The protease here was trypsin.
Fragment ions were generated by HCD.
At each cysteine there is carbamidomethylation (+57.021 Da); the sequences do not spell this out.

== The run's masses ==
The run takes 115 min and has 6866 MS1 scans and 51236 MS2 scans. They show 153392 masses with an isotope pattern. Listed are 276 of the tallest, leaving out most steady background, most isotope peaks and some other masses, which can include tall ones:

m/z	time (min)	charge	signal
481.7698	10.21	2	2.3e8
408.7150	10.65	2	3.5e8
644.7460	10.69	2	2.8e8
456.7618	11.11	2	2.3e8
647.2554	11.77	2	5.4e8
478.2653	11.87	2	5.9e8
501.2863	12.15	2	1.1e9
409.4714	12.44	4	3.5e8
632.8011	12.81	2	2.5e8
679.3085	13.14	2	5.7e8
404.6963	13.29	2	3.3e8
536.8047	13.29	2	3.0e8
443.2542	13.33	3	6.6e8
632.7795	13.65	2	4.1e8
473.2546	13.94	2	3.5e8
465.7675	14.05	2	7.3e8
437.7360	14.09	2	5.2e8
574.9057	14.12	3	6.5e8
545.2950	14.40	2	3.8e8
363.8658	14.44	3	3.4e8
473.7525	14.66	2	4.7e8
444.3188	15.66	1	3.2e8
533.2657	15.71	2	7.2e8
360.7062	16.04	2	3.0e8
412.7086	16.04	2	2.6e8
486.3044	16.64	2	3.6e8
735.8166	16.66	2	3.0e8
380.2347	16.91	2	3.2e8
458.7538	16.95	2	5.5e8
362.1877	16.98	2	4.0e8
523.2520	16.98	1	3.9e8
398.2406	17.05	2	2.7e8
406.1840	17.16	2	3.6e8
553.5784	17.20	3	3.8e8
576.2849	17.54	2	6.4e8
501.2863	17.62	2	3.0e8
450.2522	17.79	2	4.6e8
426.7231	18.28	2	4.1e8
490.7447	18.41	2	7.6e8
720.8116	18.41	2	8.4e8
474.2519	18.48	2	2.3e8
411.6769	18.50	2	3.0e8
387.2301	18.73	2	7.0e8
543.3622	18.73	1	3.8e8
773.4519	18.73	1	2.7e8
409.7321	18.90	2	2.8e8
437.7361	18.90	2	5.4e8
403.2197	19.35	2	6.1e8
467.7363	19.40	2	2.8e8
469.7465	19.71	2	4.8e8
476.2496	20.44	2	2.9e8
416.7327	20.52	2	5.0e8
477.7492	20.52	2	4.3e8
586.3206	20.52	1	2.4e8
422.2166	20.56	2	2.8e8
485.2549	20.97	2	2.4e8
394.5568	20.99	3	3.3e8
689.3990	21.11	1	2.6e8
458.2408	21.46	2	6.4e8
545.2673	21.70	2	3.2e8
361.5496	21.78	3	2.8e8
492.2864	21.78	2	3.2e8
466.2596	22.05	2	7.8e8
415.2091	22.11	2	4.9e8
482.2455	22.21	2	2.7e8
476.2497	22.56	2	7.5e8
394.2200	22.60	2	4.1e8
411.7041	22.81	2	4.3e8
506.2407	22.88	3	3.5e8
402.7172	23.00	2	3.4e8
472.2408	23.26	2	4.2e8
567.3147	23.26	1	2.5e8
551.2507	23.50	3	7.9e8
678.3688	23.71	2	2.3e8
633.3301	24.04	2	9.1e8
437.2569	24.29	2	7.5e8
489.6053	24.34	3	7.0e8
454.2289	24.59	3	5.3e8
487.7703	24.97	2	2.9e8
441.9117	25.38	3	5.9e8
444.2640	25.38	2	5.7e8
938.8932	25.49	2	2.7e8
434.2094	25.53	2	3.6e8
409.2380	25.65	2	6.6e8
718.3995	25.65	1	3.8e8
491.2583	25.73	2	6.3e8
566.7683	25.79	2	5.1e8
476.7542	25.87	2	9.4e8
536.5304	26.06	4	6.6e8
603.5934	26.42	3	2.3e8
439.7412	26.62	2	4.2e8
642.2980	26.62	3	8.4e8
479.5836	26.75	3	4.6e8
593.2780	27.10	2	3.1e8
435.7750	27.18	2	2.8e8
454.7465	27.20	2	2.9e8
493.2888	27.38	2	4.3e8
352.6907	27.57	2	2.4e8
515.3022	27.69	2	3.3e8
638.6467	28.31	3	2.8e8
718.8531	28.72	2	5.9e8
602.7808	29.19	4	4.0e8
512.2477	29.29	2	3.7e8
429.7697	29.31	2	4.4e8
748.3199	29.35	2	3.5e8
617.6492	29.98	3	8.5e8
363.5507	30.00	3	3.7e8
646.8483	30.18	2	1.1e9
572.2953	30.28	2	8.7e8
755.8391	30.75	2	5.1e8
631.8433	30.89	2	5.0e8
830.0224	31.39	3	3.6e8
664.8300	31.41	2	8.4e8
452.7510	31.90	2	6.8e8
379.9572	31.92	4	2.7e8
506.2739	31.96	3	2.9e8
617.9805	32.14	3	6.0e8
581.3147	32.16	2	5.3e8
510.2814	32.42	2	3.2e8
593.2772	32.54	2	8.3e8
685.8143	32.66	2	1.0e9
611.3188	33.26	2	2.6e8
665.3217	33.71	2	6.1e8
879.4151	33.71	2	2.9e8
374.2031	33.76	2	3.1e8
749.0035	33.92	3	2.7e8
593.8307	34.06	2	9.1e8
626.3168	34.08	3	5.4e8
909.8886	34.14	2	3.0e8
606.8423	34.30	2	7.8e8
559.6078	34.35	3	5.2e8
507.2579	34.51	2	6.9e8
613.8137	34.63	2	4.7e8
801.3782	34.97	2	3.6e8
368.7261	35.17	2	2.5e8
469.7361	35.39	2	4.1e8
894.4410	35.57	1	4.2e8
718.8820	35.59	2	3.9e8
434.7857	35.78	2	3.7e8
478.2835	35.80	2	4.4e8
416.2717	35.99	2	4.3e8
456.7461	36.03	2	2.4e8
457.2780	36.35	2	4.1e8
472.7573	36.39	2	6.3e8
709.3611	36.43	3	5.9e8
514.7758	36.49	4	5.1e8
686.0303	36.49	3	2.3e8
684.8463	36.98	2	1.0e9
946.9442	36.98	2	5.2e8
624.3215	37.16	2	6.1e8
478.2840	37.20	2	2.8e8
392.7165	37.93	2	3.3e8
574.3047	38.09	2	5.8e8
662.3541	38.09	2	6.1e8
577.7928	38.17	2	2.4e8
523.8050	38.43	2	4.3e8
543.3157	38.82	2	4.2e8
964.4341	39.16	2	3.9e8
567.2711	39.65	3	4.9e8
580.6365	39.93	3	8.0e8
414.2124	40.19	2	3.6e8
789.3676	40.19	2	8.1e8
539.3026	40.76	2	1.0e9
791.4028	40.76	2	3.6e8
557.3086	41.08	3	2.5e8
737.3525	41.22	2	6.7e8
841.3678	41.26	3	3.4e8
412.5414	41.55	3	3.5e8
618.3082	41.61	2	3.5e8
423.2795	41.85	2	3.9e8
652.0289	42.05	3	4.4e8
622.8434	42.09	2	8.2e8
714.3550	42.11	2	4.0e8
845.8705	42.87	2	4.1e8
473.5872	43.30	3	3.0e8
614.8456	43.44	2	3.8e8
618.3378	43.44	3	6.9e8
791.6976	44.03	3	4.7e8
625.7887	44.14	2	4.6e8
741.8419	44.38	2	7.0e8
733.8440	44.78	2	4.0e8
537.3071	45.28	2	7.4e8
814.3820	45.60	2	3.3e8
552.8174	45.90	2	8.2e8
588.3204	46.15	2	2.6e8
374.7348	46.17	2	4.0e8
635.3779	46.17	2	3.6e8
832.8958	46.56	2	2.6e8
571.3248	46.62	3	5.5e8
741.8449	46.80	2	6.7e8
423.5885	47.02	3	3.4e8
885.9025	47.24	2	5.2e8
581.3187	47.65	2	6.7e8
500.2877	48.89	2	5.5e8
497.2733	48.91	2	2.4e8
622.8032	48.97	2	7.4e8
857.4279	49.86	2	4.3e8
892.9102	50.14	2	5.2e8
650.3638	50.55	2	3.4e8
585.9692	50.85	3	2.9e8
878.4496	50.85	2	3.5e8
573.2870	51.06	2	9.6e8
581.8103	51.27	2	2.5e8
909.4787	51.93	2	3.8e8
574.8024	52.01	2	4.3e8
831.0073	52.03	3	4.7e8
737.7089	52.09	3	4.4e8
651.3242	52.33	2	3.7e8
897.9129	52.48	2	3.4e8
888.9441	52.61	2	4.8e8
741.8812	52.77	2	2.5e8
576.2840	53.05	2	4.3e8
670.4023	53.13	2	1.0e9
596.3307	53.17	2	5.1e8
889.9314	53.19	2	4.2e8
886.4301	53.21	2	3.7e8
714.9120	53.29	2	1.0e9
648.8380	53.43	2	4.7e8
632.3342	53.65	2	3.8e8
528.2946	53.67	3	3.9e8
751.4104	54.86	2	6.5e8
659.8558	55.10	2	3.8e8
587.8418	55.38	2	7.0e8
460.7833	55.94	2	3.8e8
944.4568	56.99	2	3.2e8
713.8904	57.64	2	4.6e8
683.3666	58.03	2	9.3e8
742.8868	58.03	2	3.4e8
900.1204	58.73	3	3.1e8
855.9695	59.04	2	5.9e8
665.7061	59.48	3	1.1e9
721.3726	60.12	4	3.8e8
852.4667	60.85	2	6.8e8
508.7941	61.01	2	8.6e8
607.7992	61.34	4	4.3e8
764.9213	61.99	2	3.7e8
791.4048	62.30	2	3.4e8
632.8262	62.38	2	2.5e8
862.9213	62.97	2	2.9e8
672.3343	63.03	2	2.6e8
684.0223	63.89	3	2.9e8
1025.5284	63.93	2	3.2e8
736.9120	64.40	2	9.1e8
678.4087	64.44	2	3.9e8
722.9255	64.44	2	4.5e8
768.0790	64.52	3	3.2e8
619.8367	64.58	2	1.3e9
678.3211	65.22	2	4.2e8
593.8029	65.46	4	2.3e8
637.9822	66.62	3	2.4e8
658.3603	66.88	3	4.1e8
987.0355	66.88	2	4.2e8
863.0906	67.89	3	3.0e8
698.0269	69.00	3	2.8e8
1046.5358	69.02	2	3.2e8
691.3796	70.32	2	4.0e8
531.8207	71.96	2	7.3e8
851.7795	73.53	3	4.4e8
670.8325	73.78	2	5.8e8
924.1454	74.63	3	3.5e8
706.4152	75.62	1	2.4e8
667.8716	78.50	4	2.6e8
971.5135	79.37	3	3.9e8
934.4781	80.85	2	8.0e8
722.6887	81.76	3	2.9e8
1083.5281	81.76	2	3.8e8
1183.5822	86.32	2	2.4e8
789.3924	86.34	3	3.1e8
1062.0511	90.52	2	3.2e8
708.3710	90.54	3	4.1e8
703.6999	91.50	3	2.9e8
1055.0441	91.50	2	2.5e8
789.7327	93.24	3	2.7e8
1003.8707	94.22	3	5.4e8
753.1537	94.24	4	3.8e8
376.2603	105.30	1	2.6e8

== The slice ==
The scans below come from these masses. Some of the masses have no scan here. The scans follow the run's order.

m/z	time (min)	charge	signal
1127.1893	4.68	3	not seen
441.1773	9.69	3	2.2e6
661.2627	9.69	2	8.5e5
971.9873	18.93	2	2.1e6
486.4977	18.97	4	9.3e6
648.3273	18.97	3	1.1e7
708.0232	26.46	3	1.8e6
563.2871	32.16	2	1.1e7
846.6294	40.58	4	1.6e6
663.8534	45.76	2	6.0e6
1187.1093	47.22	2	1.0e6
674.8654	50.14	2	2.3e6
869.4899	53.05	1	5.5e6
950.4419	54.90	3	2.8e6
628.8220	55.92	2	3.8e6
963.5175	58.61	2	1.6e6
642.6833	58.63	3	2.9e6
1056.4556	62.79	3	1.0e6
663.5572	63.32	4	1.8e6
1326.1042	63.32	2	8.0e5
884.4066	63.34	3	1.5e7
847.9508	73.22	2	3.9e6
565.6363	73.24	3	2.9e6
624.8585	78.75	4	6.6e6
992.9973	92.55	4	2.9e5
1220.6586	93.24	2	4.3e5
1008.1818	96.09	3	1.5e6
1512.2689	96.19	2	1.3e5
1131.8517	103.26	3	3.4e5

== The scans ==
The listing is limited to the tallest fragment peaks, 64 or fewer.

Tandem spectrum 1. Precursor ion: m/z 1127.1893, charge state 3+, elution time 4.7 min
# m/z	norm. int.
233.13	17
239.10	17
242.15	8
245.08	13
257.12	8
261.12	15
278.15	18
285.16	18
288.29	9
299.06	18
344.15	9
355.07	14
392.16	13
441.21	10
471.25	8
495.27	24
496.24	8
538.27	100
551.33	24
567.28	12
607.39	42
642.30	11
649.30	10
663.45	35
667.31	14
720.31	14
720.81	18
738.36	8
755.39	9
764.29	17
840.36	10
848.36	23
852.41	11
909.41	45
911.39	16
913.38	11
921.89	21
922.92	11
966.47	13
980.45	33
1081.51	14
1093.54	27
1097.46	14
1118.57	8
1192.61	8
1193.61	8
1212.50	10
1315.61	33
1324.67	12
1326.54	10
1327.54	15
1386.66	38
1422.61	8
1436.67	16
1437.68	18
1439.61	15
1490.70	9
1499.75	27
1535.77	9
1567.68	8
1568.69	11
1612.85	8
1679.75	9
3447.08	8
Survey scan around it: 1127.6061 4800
Marked peaks: 233.13: a2 | 242.15: internal-LAG | 261.12: b2 | 278.15: y2 | 344.15: internal-VDE | 392.16: b3 | 441.21: y3 | 538.27: y4 | 649.30: y5-H2O | 667.31: y5 | 738.36: y6 | 764.29: b6 | 909.41: y8 | 980.45: y9 | 1093.54: y10 | 1097.46: b9 | 1192.61: y11 | 1193.61: y11 M+1 | 1212.50: b10 | 1326.54: b11 | 1327.54: b11 M+1 | 1422.61: b12-NH3 | 1436.67: y13 | 1437.68: y13 M+1 | 1439.61: b12 | 1567.68: b13 | 1568.69: b13 M+1
Match: YPMDQEFSVDNLQQFVDEVLAGNAEPYMK picked at isotope +2
Confidence: 0.99

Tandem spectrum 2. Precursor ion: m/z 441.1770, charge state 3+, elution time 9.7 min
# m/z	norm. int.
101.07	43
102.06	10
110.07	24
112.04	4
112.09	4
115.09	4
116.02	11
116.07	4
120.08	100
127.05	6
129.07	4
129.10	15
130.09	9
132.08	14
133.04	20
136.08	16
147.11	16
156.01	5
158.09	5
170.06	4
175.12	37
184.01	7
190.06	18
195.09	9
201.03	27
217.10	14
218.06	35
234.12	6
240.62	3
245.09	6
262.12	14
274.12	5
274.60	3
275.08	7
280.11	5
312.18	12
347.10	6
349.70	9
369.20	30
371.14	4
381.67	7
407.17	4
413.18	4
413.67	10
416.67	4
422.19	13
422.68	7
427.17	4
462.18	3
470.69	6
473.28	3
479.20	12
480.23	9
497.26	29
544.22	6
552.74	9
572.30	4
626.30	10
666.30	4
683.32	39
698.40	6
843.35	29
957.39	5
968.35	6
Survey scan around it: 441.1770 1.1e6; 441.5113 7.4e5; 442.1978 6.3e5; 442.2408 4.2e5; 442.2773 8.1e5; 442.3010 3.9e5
Marked peaks: 101.07: Imm-Q | 102.06: Imm-E | 110.07: Imm-H | 112.09: Imm-R-NH3 | 120.08: Imm-F | 133.04: Imm-C(cam) | 158.09: y1-NH3 | 175.12: y1 | 190.06: a2 | 195.09: internal-GH | 218.06: b2 | 234.12: internal-FN-CO | 240.62: y4-NH3(2+) | 262.12: internal-FN | 275.08: internal-NC | 312.18: y2 | 347.10: internal-CGE | 369.20: y3 | 413.18: y7-H2O(2+) | 413.67: y7-NH3(2+) | 470.69: y8-NH3(2+) | 479.20: y8(2+) | 480.23: y4-NH3 | 497.26: y4 | 544.22: y9-NH3(2+) | 552.74: y9(2+) | 626.30: y5 | 683.32: y6 | 843.35: y7 | 957.39: y8
Match: GCFNCGEQGHR
Confidence: 0.99

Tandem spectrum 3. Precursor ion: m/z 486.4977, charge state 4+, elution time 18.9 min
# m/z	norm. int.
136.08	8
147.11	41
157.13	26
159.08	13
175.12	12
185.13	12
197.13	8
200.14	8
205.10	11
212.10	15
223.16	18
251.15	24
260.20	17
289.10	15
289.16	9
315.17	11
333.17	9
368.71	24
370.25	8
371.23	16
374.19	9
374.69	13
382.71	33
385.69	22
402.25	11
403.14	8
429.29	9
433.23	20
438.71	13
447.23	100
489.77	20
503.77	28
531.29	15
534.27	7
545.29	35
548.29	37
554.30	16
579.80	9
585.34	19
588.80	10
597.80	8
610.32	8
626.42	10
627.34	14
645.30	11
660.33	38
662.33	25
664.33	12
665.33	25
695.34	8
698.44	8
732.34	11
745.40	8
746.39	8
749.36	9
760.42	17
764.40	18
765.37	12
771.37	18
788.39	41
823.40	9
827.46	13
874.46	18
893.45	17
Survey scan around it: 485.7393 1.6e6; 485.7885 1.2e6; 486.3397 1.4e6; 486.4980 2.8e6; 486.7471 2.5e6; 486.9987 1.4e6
Marked peaks: 147.11: y1 | 260.20: y2 | 289.10: internal-CQ | 315.17: b3 | 370.25: y3-H2O | 371.23: y3-NH3 | 374.19: b7-NH3(2+) | 382.71: b7(2+) | 403.14: internal-NCQ | 438.71: b8-NH3(2+) | 447.23: b8(2+) | 503.77: b9(2+) | 545.29: b10-H2O(2+) | 548.29: y4 | 554.30: b10(2+) | 588.80: b11-H2O(2+) | 597.80: b11(2+) | 610.32: b6-NH3 | 645.30: y5-NH3 | 662.33: y5 | 732.34: y6-NH3 | 749.36: y6 | 764.40: b7 | 893.45: b8
Match: KGELQAHEITSSNCQIK
Confidence: 0.99

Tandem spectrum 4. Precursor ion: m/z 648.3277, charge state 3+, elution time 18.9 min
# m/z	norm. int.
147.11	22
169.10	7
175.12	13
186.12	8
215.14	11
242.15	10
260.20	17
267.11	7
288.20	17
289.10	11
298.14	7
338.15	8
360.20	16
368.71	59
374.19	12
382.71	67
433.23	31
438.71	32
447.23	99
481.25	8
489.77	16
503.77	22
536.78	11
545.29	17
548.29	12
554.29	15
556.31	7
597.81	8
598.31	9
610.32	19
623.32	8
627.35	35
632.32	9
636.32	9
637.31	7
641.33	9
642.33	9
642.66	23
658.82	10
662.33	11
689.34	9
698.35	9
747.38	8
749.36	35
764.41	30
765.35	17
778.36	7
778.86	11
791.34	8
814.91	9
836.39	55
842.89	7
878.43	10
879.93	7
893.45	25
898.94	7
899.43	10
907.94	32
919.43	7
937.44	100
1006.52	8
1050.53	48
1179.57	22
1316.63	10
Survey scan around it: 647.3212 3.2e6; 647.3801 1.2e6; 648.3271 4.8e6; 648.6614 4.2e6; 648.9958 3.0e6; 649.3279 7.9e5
The same neutral mass as scan 3, in a different charge state and at about the same time. Shared peaks include that scan's b9(2+), b10(2+), b11(2+), y1, y2, y4, y5 and y6.
Marked peaks: 147.11: y1 | 169.10: b2-NH3 | 186.12: b2 | 215.14: internal-IT | 242.15: internal-LQ | 260.20: y2 | 267.11: internal-HE | 289.10: internal-CQ | 298.14: b3-NH3 | 338.15: internal-AHE | 374.19: b7-NH3(2+) | 382.71: b7(2+) | 438.71: b8-NH3(2+) | 447.23: b8(2+) | 503.77: b9(2+) | 545.29: b10-H2O(2+) | 548.29: y4 | 554.29: b10(2+) | 556.31: b5 | 597.81: b11(2+) | 598.31: b11(2+) M+1 | 610.32: b6-NH3 | 627.35: b6 | 632.32: b12-H2O(2+) | 641.33: b12(2+) | 642.33: p-H2O(3+) | 642.66: p-NH3(3+) | 658.82: y11(2+) | 662.33: y5 | 689.34: b13-H2O(2+) | 698.35: b13(2+) | 747.38: b7-NH3 | 749.36: y6 | 764.41: b7 | 778.36: b14(2+) | 778.86: b14(2+) M+1 | 814.91: y14(2+) | 836.39: y7 | 893.45: b8 | 898.94: b16(2+) | 899.43: y16-NH3(2+) | 907.94: y16(2+) | 919.43: y8-H2O | 937.44: y8 | 1050.53: y9 | 1179.57: y10 | 1316.63: y11
Match: KGELQAHEITSSNCQIK
Confidence: 0.99

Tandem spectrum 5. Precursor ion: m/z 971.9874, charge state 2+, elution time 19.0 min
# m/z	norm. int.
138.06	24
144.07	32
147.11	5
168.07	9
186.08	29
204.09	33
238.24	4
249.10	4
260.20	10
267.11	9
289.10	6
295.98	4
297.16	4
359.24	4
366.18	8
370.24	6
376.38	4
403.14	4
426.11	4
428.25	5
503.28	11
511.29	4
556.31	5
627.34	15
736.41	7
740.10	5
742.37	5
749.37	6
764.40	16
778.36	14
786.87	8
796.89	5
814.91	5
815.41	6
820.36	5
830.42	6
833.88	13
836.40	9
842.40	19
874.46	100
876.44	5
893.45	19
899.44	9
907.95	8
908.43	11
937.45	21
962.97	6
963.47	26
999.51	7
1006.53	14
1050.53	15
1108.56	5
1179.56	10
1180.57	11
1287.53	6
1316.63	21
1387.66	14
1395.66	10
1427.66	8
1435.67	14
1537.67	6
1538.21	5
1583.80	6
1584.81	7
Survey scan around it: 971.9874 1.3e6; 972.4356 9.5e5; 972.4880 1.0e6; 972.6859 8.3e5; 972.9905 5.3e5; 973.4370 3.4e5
Same neutral mass as scan 4, in a different charge state and at about the same time. Shared peaks include scan 4's y6, y7, y8, y9, y10, y11, y14(2+) and y16(2+).
Marked peaks: 147.11: y1 | 260.20: y2 | 297.16: b3-H2O | 370.24: y3-H2O | 403.14: internal-NCQ | 428.25: b4 | 556.31: b5 | 627.34: b6 | 736.41: a7 | 749.37: y6 | 764.40: b7 | 778.36: b14(2+) | 814.91: y14(2+) | 815.41: y14(2+) M+1 | 833.88: b15-NH3(2+) | 836.40: y7 | 842.40: b15(2+) | 876.44: b8-NH3 | 893.45: b8 | 899.44: y16-NH3(2+) | 907.95: y16(2+) | 937.45: y8 | 962.97: p-H2O(2+) | 963.47: p-NH3(2+) | 1006.53: b9 | 1050.53: y9 | 1179.56: y10 | 1180.57: y10 M+1 | 1316.63: y11 | 1387.66: y12
Match: KGELQAHEITSSNCQIK
Confidence: 0.99

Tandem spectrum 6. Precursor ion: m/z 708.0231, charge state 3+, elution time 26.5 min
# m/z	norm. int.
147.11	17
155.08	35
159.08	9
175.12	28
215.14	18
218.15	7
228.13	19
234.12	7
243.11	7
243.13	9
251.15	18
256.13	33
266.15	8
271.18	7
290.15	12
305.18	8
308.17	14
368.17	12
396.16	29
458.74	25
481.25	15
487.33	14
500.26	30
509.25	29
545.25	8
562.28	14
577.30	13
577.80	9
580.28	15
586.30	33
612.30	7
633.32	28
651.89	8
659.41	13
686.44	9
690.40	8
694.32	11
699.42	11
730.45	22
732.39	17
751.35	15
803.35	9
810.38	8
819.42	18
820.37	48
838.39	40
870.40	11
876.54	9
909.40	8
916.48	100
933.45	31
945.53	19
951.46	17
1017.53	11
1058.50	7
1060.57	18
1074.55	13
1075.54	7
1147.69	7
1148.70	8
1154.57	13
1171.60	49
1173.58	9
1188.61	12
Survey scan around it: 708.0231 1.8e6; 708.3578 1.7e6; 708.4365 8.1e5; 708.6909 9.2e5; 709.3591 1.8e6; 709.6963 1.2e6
Marked peaks: 147.11: y1 | 155.08: internal-PG | 159.08: internal-GT | 218.15: y2 | 243.11: internal-ANG | 251.15: internal-HI | 256.13: internal-PGT | 305.18: y3 | 308.17: internal-GHI | 368.17: a4 | 396.16: b4 | 458.74: y9(2+) | 481.25: a5 | 500.26: y10-H2O(2+) | 509.25: b5 | 545.25: y5-NH3 | 562.28: y5 | 577.30: y12-H2O(2+) | 577.80: y12-NH3(2+) | 580.28: b6 | 586.30: y12(2+) | 612.30: internal-PSVAQE | 633.32: y6 | 694.32: b7 | 732.39: y7 | 751.35: b8 | 810.38: a9 | 819.42: y8 | 820.37: b9-H2O | 838.39: b9 | 916.48: y9 | 933.45: b10-H2O | 951.46: b10 | 1017.53: y10 | 1074.55: y11 | 1154.57: y12-NH3 | 1171.60: y12
Match: SNGHIANGSIPGTPSVAQESAK
Confidence: 0.99
Looks chimeric with: LNQDSQATAGGILK, 2+, precursor 708.38. Ions: 228.13: b2 | 487.33: y5 | 659.41: y7 | 730.45: y8 | 945.53: y10 | 1060.57: y11

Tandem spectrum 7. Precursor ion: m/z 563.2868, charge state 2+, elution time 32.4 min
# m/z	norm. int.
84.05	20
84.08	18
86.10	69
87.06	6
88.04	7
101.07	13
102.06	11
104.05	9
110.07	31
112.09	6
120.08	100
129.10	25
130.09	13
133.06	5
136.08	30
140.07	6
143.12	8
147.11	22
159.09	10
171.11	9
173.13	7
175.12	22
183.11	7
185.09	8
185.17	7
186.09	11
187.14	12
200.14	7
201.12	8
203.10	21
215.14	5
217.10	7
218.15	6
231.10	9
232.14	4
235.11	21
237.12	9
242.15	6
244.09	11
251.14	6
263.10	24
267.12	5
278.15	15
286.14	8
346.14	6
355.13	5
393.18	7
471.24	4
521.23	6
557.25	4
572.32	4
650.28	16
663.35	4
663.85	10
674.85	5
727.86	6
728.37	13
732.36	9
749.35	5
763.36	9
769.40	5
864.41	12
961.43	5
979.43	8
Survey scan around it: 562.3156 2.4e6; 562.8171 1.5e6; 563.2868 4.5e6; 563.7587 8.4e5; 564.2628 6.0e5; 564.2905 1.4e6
Marked peaks: none made
Match: unassigned

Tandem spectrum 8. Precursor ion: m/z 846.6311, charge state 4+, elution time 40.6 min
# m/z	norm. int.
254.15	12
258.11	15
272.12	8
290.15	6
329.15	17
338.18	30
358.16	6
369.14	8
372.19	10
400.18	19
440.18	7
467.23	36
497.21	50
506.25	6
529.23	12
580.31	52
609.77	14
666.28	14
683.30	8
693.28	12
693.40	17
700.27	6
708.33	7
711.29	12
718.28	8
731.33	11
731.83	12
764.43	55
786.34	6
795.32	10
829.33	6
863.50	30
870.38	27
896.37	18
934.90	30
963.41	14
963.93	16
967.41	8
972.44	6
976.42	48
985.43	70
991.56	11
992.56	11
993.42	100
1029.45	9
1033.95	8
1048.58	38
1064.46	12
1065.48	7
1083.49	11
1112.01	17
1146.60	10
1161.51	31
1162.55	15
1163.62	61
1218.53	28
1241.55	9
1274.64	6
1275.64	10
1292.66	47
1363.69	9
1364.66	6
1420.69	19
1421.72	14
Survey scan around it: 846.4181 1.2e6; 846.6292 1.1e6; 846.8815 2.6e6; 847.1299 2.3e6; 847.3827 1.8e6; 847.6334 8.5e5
Marked peaks: 254.15: internal-PVG | 358.16: b3 | 440.18: y7-NH3(2+) | 497.21: y8(2+) | 506.25: y4 | 609.77: y11(2+) | 666.28: y5 | 683.30: a6 | 693.28: b6-H2O | 711.29: b6 | 731.33: b13(2+) | 731.83: b13(2+) M+1 | 795.32: y6 | 870.38: b15(2+) | 896.37: y7 | 934.90: b16(2+) | 976.42: b17-H2O(2+) | 985.43: b17(2+) | 993.42: y8 | 1033.95: b18(2+) | 1064.46: y9 | 1083.49: b19(2+) | 1112.01: b20(2+) | 1161.51: y10 | 1218.53: y11
Match: DIEESHPGRPDLDYDETPVGPAPTECTEEK
Confidence: 0.99

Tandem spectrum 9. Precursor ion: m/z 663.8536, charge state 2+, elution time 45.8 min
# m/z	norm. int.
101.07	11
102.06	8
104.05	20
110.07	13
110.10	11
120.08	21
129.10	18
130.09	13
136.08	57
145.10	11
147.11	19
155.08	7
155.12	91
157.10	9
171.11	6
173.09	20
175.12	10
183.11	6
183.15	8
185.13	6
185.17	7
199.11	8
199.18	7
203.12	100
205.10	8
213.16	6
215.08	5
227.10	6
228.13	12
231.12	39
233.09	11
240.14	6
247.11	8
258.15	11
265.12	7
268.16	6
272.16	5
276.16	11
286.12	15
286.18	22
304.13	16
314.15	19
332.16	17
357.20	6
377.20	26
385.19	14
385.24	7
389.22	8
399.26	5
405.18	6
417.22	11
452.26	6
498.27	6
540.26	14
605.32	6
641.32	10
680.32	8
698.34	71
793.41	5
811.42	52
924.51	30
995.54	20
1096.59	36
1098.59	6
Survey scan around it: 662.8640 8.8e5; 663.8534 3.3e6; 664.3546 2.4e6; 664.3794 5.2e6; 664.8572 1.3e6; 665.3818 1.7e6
Marked peaks: 102.06: Imm-E | 104.05: Imm-M | 129.10: y1-H2O | 130.09: y1-NH3 | 136.08: Imm-Y | 145.10: internal-TA-CO | 147.11: y1 | 155.08: internal-TA-H2O | 171.11: internal-LG | 173.09: internal-TA | 185.13: internal-AL | 203.12: a2 | 205.10: internal-MT-CO | 215.08: internal-MT-H2O | 231.12: b2 | 233.09: internal-MT | 247.11: internal-TY-H2O | 258.15: y2-H2O | 265.12: internal-TY | 268.16: internal-TAL-H2O | 272.16: internal-LGT | 276.16: y2 | 286.12: internal-MTA-H2O | 286.18: internal-TAL | 304.13: internal-MTA | 314.15: b3-H2O | 332.16: b3 | 377.20: y3 | 385.19: b4-H2O | 385.24: internal-LLGT | 399.26: internal-TALL | 417.22: internal-MTAL | 498.27: y9(2+) | 540.26: y4 | 605.32: y11-H2O(2+) | 641.32: y5 | 680.32: y6-H2O | 698.34: y6 | 793.41: y7-H2O | 811.42: y7 | 924.51: y8 | 995.54: y9 | 1096.59: y10
Match: VMTALLGTYTEK
Confidence: 0.99

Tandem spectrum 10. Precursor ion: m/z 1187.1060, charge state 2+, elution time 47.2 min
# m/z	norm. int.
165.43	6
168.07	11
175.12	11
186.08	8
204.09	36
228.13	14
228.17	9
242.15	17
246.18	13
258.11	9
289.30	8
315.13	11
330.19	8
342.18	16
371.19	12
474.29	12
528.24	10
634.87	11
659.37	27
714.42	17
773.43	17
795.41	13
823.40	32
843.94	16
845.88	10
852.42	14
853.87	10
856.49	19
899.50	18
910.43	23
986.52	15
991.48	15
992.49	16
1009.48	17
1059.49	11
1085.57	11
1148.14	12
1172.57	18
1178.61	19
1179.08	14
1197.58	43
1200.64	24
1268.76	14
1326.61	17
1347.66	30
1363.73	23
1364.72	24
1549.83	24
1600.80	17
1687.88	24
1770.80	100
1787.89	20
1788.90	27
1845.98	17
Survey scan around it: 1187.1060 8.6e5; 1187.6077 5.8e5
Marked peaks: 228.17: y2-H2O | 242.15: b2 | 246.18: y2 | 315.13: internal-GQE | 371.19: b3 | 474.29: y4 | 659.37: y6 | 773.43: y7 | 823.40: b7 | 843.94: y15(2+) | 910.43: b8 | 986.52: y9 | 991.48: b9-H2O | 992.49: y18-H2O(2+) | 1009.48: b9 | 1172.57: b10 | 1200.64: y11 | 1363.73: y12 | 1549.83: y14
Match: LQESEVHSVYTLNVNGQEVVK picked at isotope +1
Confidence: 0.75
Not ruled out: LQESEVHSVYTLN[Deamidated]VNGQEVVK (0.05)
A deamidated peptide is hard to tell from a heavier isotope of the unmodified one.

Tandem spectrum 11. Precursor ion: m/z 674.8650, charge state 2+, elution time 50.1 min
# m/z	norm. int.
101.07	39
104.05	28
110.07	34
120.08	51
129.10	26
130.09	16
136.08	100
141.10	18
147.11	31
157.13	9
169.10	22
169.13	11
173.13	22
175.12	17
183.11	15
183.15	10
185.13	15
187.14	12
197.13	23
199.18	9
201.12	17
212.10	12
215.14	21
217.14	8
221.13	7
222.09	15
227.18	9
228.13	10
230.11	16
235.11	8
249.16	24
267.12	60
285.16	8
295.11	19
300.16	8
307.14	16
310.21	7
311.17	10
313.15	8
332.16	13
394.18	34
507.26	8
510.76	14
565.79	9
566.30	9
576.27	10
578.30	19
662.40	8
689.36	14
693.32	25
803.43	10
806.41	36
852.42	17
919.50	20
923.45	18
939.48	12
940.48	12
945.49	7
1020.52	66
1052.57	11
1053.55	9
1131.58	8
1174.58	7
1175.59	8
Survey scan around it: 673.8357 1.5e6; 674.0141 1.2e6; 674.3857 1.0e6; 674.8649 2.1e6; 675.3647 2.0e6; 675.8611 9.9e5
Marked peaks: 101.07: Imm-Q | 129.10: y1-H2O | 130.09: y1-NH3 | 147.11: y1 | 173.13: a2 | 183.11: b2-H2O | 201.12: b2 | 300.16: internal-LDA | 307.14: y2 | 311.17: b3-H2O | 394.18: y3 | 507.26: y4 | 565.79: y10-H2O(2+) | 566.30: y10-H2O(2+) M+1 | 578.30: y5 | 693.32: y6 | 806.41: y7 | 919.50: y8 | 1131.58: y10-NH3
Match: VTQTLLDAISCK
Confidence: 0.99

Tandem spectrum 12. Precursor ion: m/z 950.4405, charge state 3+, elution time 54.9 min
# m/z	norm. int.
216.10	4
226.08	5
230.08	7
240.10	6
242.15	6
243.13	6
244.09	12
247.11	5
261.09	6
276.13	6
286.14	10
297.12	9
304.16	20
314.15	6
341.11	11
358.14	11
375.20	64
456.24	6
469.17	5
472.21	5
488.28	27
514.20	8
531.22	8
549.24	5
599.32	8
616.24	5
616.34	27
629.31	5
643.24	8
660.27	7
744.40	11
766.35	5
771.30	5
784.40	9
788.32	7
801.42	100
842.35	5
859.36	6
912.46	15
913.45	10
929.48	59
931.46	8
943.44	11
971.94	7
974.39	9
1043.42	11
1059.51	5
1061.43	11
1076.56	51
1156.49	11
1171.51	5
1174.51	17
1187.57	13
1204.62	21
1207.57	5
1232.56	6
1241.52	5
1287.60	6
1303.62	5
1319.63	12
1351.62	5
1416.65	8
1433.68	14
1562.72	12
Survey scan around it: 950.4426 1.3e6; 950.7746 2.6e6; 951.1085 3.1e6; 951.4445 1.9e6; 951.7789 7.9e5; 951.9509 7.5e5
Marked peaks: 216.10: internal-NE-CO | 226.08: internal-NE-H2O | 230.08: internal-ND | 242.15: internal-QI | 243.13: internal-LE | 244.09: internal-NE | 261.09: internal-EM | 276.13: internal-QF | 286.14: b3 | 304.16: y2 | 314.15: internal-QGQ | 358.14: internal-NDQ | 375.20: y3 | 456.24: y8-H2O(2+) | 472.21: internal-LEND | 488.28: y4 | 514.20: b5-NH3 | 531.22: b5 | 599.32: y5-NH3 | 616.34: y5 | 643.24: b6-NH3 | 660.27: b6 | 744.40: y6 | 771.30: b7-NH3 | 784.40: y7-NH3 | 788.32: b7 | 801.42: y7 | 842.35: b8-NH3 | 859.36: b8 | 912.46: y8-NH3 | 929.48: y8 | 974.39: b9 | 1043.42: b10-H2O | 1059.51: y9-NH3 | 1061.43: b10 | 1076.56: y9 | 1156.49: b11-H2O | 1174.51: b11 | 1187.57: y10-NH3 | 1204.62: y10 | 1287.60: b12 | 1319.63: y11 | 1416.65: b13 | 1433.68: y12 | 1562.72: y13
Match: VGEMNEQADSLLENDQFQGQQIAER
Confidence: 0.99

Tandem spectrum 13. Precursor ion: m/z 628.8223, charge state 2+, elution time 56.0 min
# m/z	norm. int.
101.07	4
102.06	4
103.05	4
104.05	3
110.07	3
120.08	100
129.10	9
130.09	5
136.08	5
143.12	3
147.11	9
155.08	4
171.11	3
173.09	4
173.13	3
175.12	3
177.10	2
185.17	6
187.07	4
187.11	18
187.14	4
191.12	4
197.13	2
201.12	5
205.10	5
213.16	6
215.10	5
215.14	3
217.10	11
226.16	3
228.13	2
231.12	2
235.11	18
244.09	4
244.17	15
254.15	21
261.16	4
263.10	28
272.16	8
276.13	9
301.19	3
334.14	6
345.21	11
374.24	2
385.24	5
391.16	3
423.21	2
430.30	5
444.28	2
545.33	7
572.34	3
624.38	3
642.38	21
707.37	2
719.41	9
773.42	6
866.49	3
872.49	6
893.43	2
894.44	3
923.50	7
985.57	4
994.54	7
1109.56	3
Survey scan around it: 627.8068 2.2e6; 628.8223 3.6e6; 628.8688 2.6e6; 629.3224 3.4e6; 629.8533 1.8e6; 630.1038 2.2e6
Marked peaks: 101.07: Imm-Q | 120.08: Imm-F | 129.10: y1-H2O | 130.09: y1-NH3 | 147.11: y1 | 173.13: internal-VT-CO | 177.10: internal-GF-CO | 187.07: internal-DA | 201.12: internal-VT | 205.10: internal-GF | 226.16: y2-H2O | 228.13: internal-QV | 235.11: a2 | 244.09: internal-DAG | 244.17: y2 | 263.10: b2 | 276.13: internal-FQ | 334.14: b3 | 345.21: y3 | 391.16: b4 | 423.21: internal-FFQ | 444.28: y4 | 572.34: y5 | 719.41: y6 | 866.49: y7 | 923.50: y8 | 994.54: y9 | 1109.56: y10
Match: FDAGFFQVTPK
Confidence: 0.99

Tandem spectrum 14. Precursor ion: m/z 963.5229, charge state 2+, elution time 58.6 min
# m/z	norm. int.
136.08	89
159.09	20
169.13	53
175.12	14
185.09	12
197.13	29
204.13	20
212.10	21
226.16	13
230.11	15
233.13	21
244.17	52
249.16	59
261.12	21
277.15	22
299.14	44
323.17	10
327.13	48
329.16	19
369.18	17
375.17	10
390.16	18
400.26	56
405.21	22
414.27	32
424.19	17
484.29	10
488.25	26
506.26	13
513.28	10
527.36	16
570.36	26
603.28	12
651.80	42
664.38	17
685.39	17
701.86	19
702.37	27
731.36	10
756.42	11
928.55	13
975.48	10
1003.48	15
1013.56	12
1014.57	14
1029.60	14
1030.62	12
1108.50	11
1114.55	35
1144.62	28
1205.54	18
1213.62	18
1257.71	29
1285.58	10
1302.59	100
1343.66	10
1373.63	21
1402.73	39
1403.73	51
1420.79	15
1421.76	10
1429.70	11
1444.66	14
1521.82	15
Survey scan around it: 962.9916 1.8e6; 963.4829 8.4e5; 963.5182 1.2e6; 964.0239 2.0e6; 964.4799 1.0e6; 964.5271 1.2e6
Marked peaks: 136.08: Imm-Y | 226.16: y2-H2O | 244.17: y2 | 249.16: a2 | 277.15: b2 | 405.21: b3 | 414.27: y4 | 488.25: b4-H2O | 506.26: b4 | 527.36: y5 | 928.55: y9 | 1029.60: y10 | 1144.62: y11 | 1257.71: y12 | 1521.82: y14
Match: YIQTYLDTTTAQIGLPK
Confidence: 0.90

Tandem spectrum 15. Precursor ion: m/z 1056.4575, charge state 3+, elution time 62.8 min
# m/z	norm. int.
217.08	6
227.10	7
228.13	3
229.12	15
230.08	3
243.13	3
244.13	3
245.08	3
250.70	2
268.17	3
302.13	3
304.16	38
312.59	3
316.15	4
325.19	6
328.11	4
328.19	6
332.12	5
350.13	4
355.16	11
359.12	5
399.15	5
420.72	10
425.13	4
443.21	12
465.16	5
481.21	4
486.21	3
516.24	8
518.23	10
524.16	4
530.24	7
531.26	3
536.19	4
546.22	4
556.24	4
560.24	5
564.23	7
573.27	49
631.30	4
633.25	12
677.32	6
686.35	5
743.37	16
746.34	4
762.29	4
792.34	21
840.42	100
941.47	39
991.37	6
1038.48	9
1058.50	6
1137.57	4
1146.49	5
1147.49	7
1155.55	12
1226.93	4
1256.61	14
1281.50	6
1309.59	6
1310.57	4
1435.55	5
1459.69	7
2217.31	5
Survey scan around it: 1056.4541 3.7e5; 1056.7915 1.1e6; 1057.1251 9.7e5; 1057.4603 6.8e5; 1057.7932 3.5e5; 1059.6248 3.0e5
Marked peaks: 217.08: internal-DT | 227.10: internal-PE | 228.13: internal-GLG | 229.12: b2 | 230.08: internal-ND | 245.08: internal-DE | 268.17: internal-PGL | 302.13: internal-VDS | 304.16: y2 | 325.19: internal-PGLG | 328.19: b3 | 332.12: internal-DSF-H2O | 350.13: internal-DSF | 355.16: internal-PEQ | 359.12: internal-DEN | 399.15: internal-GPDE | 420.72: y8(2+) | 443.21: b4 | 465.16: internal-DSFD | 516.24: y4 | 518.23: internal-PEQY | 530.24: b5 | 556.24: y5-NH3 | 573.27: y5 | 633.25: internal-PEQYD | 677.32: b6 | 686.35: y6 | 743.37: y7 | 762.29: internal-PEQYDE | 792.34: b7 | 840.42: y8 | 941.47: y9 | 1038.48: y10-H2O | 1137.57: y11-H2O | 1146.49: b10 | 1147.49: b10 M+1 | 1155.55: y11 | 1256.61: y12 | 1310.57: y23-H2O(2+)
Match: LDVDSFDPEQYDENDETVDTPGLGPDER
Confidence: 0.99

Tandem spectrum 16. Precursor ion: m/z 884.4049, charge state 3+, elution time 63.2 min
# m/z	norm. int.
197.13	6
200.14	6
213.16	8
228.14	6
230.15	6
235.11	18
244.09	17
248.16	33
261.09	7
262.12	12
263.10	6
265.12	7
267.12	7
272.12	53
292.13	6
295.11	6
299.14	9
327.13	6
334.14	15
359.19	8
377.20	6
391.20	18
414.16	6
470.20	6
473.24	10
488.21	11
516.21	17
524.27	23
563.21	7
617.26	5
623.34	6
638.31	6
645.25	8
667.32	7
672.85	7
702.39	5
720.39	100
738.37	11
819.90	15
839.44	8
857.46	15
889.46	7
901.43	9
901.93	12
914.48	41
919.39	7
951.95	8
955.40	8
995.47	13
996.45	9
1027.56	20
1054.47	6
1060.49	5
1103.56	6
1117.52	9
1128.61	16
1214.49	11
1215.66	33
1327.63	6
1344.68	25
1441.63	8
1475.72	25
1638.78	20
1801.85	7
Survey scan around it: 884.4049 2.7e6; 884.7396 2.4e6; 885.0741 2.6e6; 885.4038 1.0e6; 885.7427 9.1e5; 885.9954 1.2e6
Marked peaks: 197.13: internal-PV | 230.15: y2-H2O | 235.11: internal-DF-CO | 244.09: internal-NE | 248.16: y2 | 261.09: internal-ME | 262.12: internal-FN | 263.10: internal-DF | 265.12: internal-TY | 267.12: internal-YM-CO | 272.12: b3 | 295.11: internal-YM | 299.14: internal-YY-CO | 327.13: internal-YY | 359.19: y3-H2O | 377.20: y3 | 473.24: internal-PVFE | 516.21: b5-NH3 | 524.27: y4 | 623.34: y5 | 645.25: b6-NH3 | 672.85: y12(2+) | 702.39: y6-H2O | 720.39: y6 | 738.37: y13(2+) | 819.90: y14(2+) | 839.44: y7-H2O | 857.46: y7 | 901.43: y15(2+) | 901.93: y15(2+) M+1 | 914.48: y8 | 951.95: y16(2+) | 995.47: y17(2+) | 1027.56: y9 | 1128.61: y10 | 1344.68: y12 | 1475.72: y13 | 1638.78: y14 | 1801.85: y15
Match: VGDFNESTYYMESTLGHPVFETK
Confidence: 0.99

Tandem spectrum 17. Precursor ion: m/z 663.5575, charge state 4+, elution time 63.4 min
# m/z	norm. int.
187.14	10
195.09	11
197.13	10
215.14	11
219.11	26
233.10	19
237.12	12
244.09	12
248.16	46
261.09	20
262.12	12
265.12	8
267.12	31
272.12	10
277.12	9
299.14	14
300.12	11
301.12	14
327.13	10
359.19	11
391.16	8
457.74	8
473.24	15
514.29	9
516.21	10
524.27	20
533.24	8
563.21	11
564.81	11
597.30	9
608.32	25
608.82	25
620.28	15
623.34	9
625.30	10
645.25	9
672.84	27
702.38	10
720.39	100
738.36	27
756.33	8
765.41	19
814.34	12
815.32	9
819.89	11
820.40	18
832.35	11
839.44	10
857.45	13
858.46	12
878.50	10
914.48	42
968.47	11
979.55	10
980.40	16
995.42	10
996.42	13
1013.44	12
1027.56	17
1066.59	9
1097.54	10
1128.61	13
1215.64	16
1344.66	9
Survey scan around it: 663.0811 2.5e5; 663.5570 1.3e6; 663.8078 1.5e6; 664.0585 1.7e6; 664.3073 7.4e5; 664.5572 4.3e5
Same neutral mass as scan 16, at another charge and at about the same time. Shared peaks include scan 16's y7, y8, y9, y10, y12, y12(2+), y13(2+) and y14(2+).
Marked peaks: 187.14: internal-TL-CO | 195.09: internal-GH | 197.13: internal-PV | 215.14: internal-TL | 233.10: internal-ME-CO | 237.12: internal-TY-CO | 244.09: internal-NE | 248.16: y2 | 261.09: internal-ME | 262.12: internal-FN | 265.12: internal-TY | 272.12: b3 | 277.12: internal-FE | 299.14: internal-YY-CO | 327.13: internal-YY | 359.19: y3-H2O | 391.16: internal-FNE | 457.74: y8(2+) | 473.24: internal-PVFE | 514.29: y9(2+) | 516.21: b5-NH3 | 524.27: y4 | 533.24: b5 | 564.81: y10(2+) | 608.32: y11(2+) | 608.82: y11(2+) M+1 | 623.34: y5 | 645.25: b6-NH3 | 672.84: y12(2+) | 702.38: y6-H2O | 720.39: y6 | 738.36: y13(2+) | 819.89: y14(2+) | 820.40: y14(2+) M+1 | 832.35: b8-H2O | 839.44: y7-H2O | 857.45: y7 | 914.48: y8 | 995.42: b9-H2O | 1013.44: b9 | 1027.56: y9 | 1128.61: y10 | 1215.64: y11 | 1344.66: y12
Match: VGDFNESTYYMESTLGHPVFETK
Confidence: 0.99

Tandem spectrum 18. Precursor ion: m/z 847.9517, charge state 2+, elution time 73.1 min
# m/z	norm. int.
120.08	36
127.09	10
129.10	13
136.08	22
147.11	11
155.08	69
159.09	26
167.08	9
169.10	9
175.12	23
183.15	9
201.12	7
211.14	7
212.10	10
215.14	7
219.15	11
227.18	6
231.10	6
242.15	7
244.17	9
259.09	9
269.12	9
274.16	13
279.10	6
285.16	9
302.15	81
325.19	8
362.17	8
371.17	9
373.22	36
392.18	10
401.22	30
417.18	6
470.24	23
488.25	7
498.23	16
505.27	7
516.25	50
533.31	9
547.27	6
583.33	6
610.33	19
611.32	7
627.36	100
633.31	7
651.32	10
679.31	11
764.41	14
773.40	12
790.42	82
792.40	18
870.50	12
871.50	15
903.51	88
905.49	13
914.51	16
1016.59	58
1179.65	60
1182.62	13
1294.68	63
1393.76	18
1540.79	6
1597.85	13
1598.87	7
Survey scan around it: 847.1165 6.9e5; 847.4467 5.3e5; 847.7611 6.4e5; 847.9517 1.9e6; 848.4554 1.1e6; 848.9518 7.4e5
Marked peaks: 120.08: Imm-F | 127.09: a2 | 136.08: Imm-Y | 155.08: b2 | 175.12: y1 | 212.10: internal-PN | 227.18: internal-LL | 242.15: internal-IQ | 274.16: a3 | 279.10: internal-DY | 302.15: b3 | 325.19: internal-PNI | 362.17: internal-FVD | 373.22: a4 | 392.18: internal-DYL | 401.22: b4 | 488.25: a5 | 498.23: b5-H2O | 505.27: internal-DYLL | 516.25: b5 | 610.33: y5-NH3 | 627.36: y5 | 651.32: a6 | 679.31: b6 | 773.40: y6-NH3 | 790.42: y6 | 792.40: b7 | 903.51: y7 | 1016.59: y8 | 1179.65: y9 | 1294.68: y10 | 1393.76: y11 | 1597.85: y13
Match: PGFVDYLLYPNIQR
Confidence: 0.98

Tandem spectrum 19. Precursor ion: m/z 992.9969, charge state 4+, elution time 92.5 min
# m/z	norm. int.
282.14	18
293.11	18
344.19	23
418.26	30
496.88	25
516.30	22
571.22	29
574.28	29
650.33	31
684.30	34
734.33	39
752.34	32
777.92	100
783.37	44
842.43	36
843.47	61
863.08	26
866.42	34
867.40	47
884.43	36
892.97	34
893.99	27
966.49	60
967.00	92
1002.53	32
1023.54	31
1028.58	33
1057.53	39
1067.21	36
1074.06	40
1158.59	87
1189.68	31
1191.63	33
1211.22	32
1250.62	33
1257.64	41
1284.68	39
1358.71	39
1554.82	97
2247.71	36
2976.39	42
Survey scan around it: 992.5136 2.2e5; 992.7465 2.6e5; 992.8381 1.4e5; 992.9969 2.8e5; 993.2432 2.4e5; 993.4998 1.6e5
Marked peaks: 293.11: b2 | 571.22: internal-PPCSE | 684.30: internal-PPCSEI | 734.33: b7-H2O | 752.34: b7 | 777.92: y13(2+) | 842.43: y14(2+) | 892.97: y15(2+) | 966.49: y16(2+) | 967.00: y16(2+) M+1 | 1057.53: y8 | 1158.59: y9 | 1257.64: y10 | 1358.71: y11 | 1554.82: y13
Match: YEGSLTTPPCSEIVTWTIFTEPVTVTHDQLELFR picked at isotope +2
Confidence: 0.90

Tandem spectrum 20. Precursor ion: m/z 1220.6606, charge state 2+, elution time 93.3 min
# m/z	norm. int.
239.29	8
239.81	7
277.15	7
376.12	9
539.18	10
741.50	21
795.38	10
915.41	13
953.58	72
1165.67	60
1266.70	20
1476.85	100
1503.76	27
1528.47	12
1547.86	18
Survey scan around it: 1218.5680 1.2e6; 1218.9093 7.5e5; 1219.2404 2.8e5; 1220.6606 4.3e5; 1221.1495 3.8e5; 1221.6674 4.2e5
Marked peaks: none made
Match: no peptide assigned

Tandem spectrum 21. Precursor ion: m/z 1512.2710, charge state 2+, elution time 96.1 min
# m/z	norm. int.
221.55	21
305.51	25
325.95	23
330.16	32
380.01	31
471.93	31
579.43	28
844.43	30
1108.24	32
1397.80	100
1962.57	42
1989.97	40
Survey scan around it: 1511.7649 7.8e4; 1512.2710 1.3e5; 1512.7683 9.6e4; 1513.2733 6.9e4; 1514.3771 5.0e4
Marked peaks: 330.16: b3 | 1397.80: y13 | 1989.97: y18
Match: SELFQTVDLYEGQDPNAVLICLASLAR picked at isotope +1
Confidence: 0.60

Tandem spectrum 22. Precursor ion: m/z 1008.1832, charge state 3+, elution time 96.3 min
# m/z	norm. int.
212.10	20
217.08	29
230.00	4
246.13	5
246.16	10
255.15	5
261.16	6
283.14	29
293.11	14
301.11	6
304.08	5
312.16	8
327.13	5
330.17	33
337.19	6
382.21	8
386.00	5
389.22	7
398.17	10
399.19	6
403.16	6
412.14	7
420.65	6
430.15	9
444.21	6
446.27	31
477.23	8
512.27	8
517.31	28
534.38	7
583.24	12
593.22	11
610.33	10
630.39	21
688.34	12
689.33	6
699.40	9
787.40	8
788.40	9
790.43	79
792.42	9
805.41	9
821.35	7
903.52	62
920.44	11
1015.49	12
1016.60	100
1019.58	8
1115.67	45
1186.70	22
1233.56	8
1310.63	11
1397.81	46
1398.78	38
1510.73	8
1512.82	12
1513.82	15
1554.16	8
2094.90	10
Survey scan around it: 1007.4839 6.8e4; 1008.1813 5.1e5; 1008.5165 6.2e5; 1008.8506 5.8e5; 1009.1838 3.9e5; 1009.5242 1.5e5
Marked peaks: 212.10: internal-PN | 217.08: b2 | 246.16: y2 | 261.16: internal-LF | 283.14: internal-PNA | 293.11: internal-YE | 301.11: internal-GQD | 312.16: b3-H2O | 327.13: internal-DPN | 330.17: b3 | 382.21: internal-PNAV | 389.22: internal-LFQ | 398.17: internal-GQDP | 430.15: internal-EGQD | 444.21: internal-QTVD | 446.27: y4 | 477.23: b4 | 517.31: y5 | 630.39: y6 | 688.34: b6-H2O | 699.40: y13(2+) | 787.40: b7-H2O | 790.43: y7 | 805.41: b7 | 903.52: y8 | 920.44: b8 | 1016.60: y9 | 1115.67: y10 | 1186.70: y11 | 1397.81: y13 | 1510.73: b13 | 1512.82: y14 | 1513.82: y14 M+1
Match: SELFQTVDLYEGQDPNAVLICLASLAR
Confidence: 0.99

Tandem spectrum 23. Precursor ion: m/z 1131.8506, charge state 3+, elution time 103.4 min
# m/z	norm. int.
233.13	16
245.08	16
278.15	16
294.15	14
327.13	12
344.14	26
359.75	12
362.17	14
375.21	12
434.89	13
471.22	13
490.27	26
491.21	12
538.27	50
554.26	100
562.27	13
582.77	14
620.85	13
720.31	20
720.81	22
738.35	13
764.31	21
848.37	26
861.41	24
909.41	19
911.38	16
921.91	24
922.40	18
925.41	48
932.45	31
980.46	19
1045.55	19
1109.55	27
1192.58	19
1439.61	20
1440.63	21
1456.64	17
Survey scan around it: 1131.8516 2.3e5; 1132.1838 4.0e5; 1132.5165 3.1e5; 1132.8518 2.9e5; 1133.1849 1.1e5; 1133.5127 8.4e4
Marked peaks: 233.13: a2 | 294.15: y2 | 344.14: internal-VDE | 362.17: internal-FVD | 490.27: y4-CH4SO | 554.26: y4 | 764.31: b6 | 861.41: y8-CH4SO | 925.41: y8 | 932.45: y9-CH4SO | 1109.55: y10 | 1439.61: b12
Match: YPMDQEFSVDNLQQFVDEVLAGNAEPYM[Oxidation]K
Confidence: 0.55

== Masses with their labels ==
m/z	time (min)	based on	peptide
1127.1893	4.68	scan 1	YPMDQEFSVDNLQQFVDEVLAGNAEPYMK picked at isotope +2
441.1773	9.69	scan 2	GCFNCGEQGHR
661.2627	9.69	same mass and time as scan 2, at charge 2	GCFNCGEQGHR
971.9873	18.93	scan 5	KGELQAHEITSSNCQIK
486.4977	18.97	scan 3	KGELQAHEITSSNCQIK
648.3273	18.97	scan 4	KGELQAHEITSSNCQIK
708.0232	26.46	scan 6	SNGHIANGSIPGTPSVAQESAK
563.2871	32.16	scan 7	unlabelled
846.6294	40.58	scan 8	DIEESHPGRPDLDYDETPVGPAPTECTEEK
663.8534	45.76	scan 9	VMTALLGTYTEK
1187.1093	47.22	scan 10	LQESEVHSVYTLNVNGQEVVK picked at isotope +1 (uncertain)
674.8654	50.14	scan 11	VTQTLLDAISCK
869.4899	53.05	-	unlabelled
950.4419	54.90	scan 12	VGEMNEQADSLLENDQFQGQQIAER
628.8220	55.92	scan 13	FDAGFFQVTPK
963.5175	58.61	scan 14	YIQTYLDTTTAQIGLPK
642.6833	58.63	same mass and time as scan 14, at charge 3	YIQTYLDTTTAQIGLPK
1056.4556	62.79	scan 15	LDVDSFDPEQYDENDETVDTPGLGPDER
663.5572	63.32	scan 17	VGDFNESTYYMESTLGHPVFETK
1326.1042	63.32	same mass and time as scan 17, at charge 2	VGDFNESTYYMESTLGHPVFETK
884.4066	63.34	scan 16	VGDFNESTYYMESTLGHPVFETK
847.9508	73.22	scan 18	PGFVDYLLYPNIQR
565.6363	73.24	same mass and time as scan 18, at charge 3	PGFVDYLLYPNIQR
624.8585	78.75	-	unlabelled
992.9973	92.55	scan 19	YEGSLTTPPCSEIVTWTIFTEPVTVTHDQLELFR picked at isotope +2
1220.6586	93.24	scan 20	unlabelled
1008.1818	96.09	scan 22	SELFQTVDLYEGQDPNAVLICLASLAR
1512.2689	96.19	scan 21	SELFQTVDLYEGQDPNAVLICLASLAR picked at isotope +1 (uncertain)
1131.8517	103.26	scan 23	YPMDQEFSVDNLQQFVDEVLAGNAEPYM[Oxidation]K (uncertain)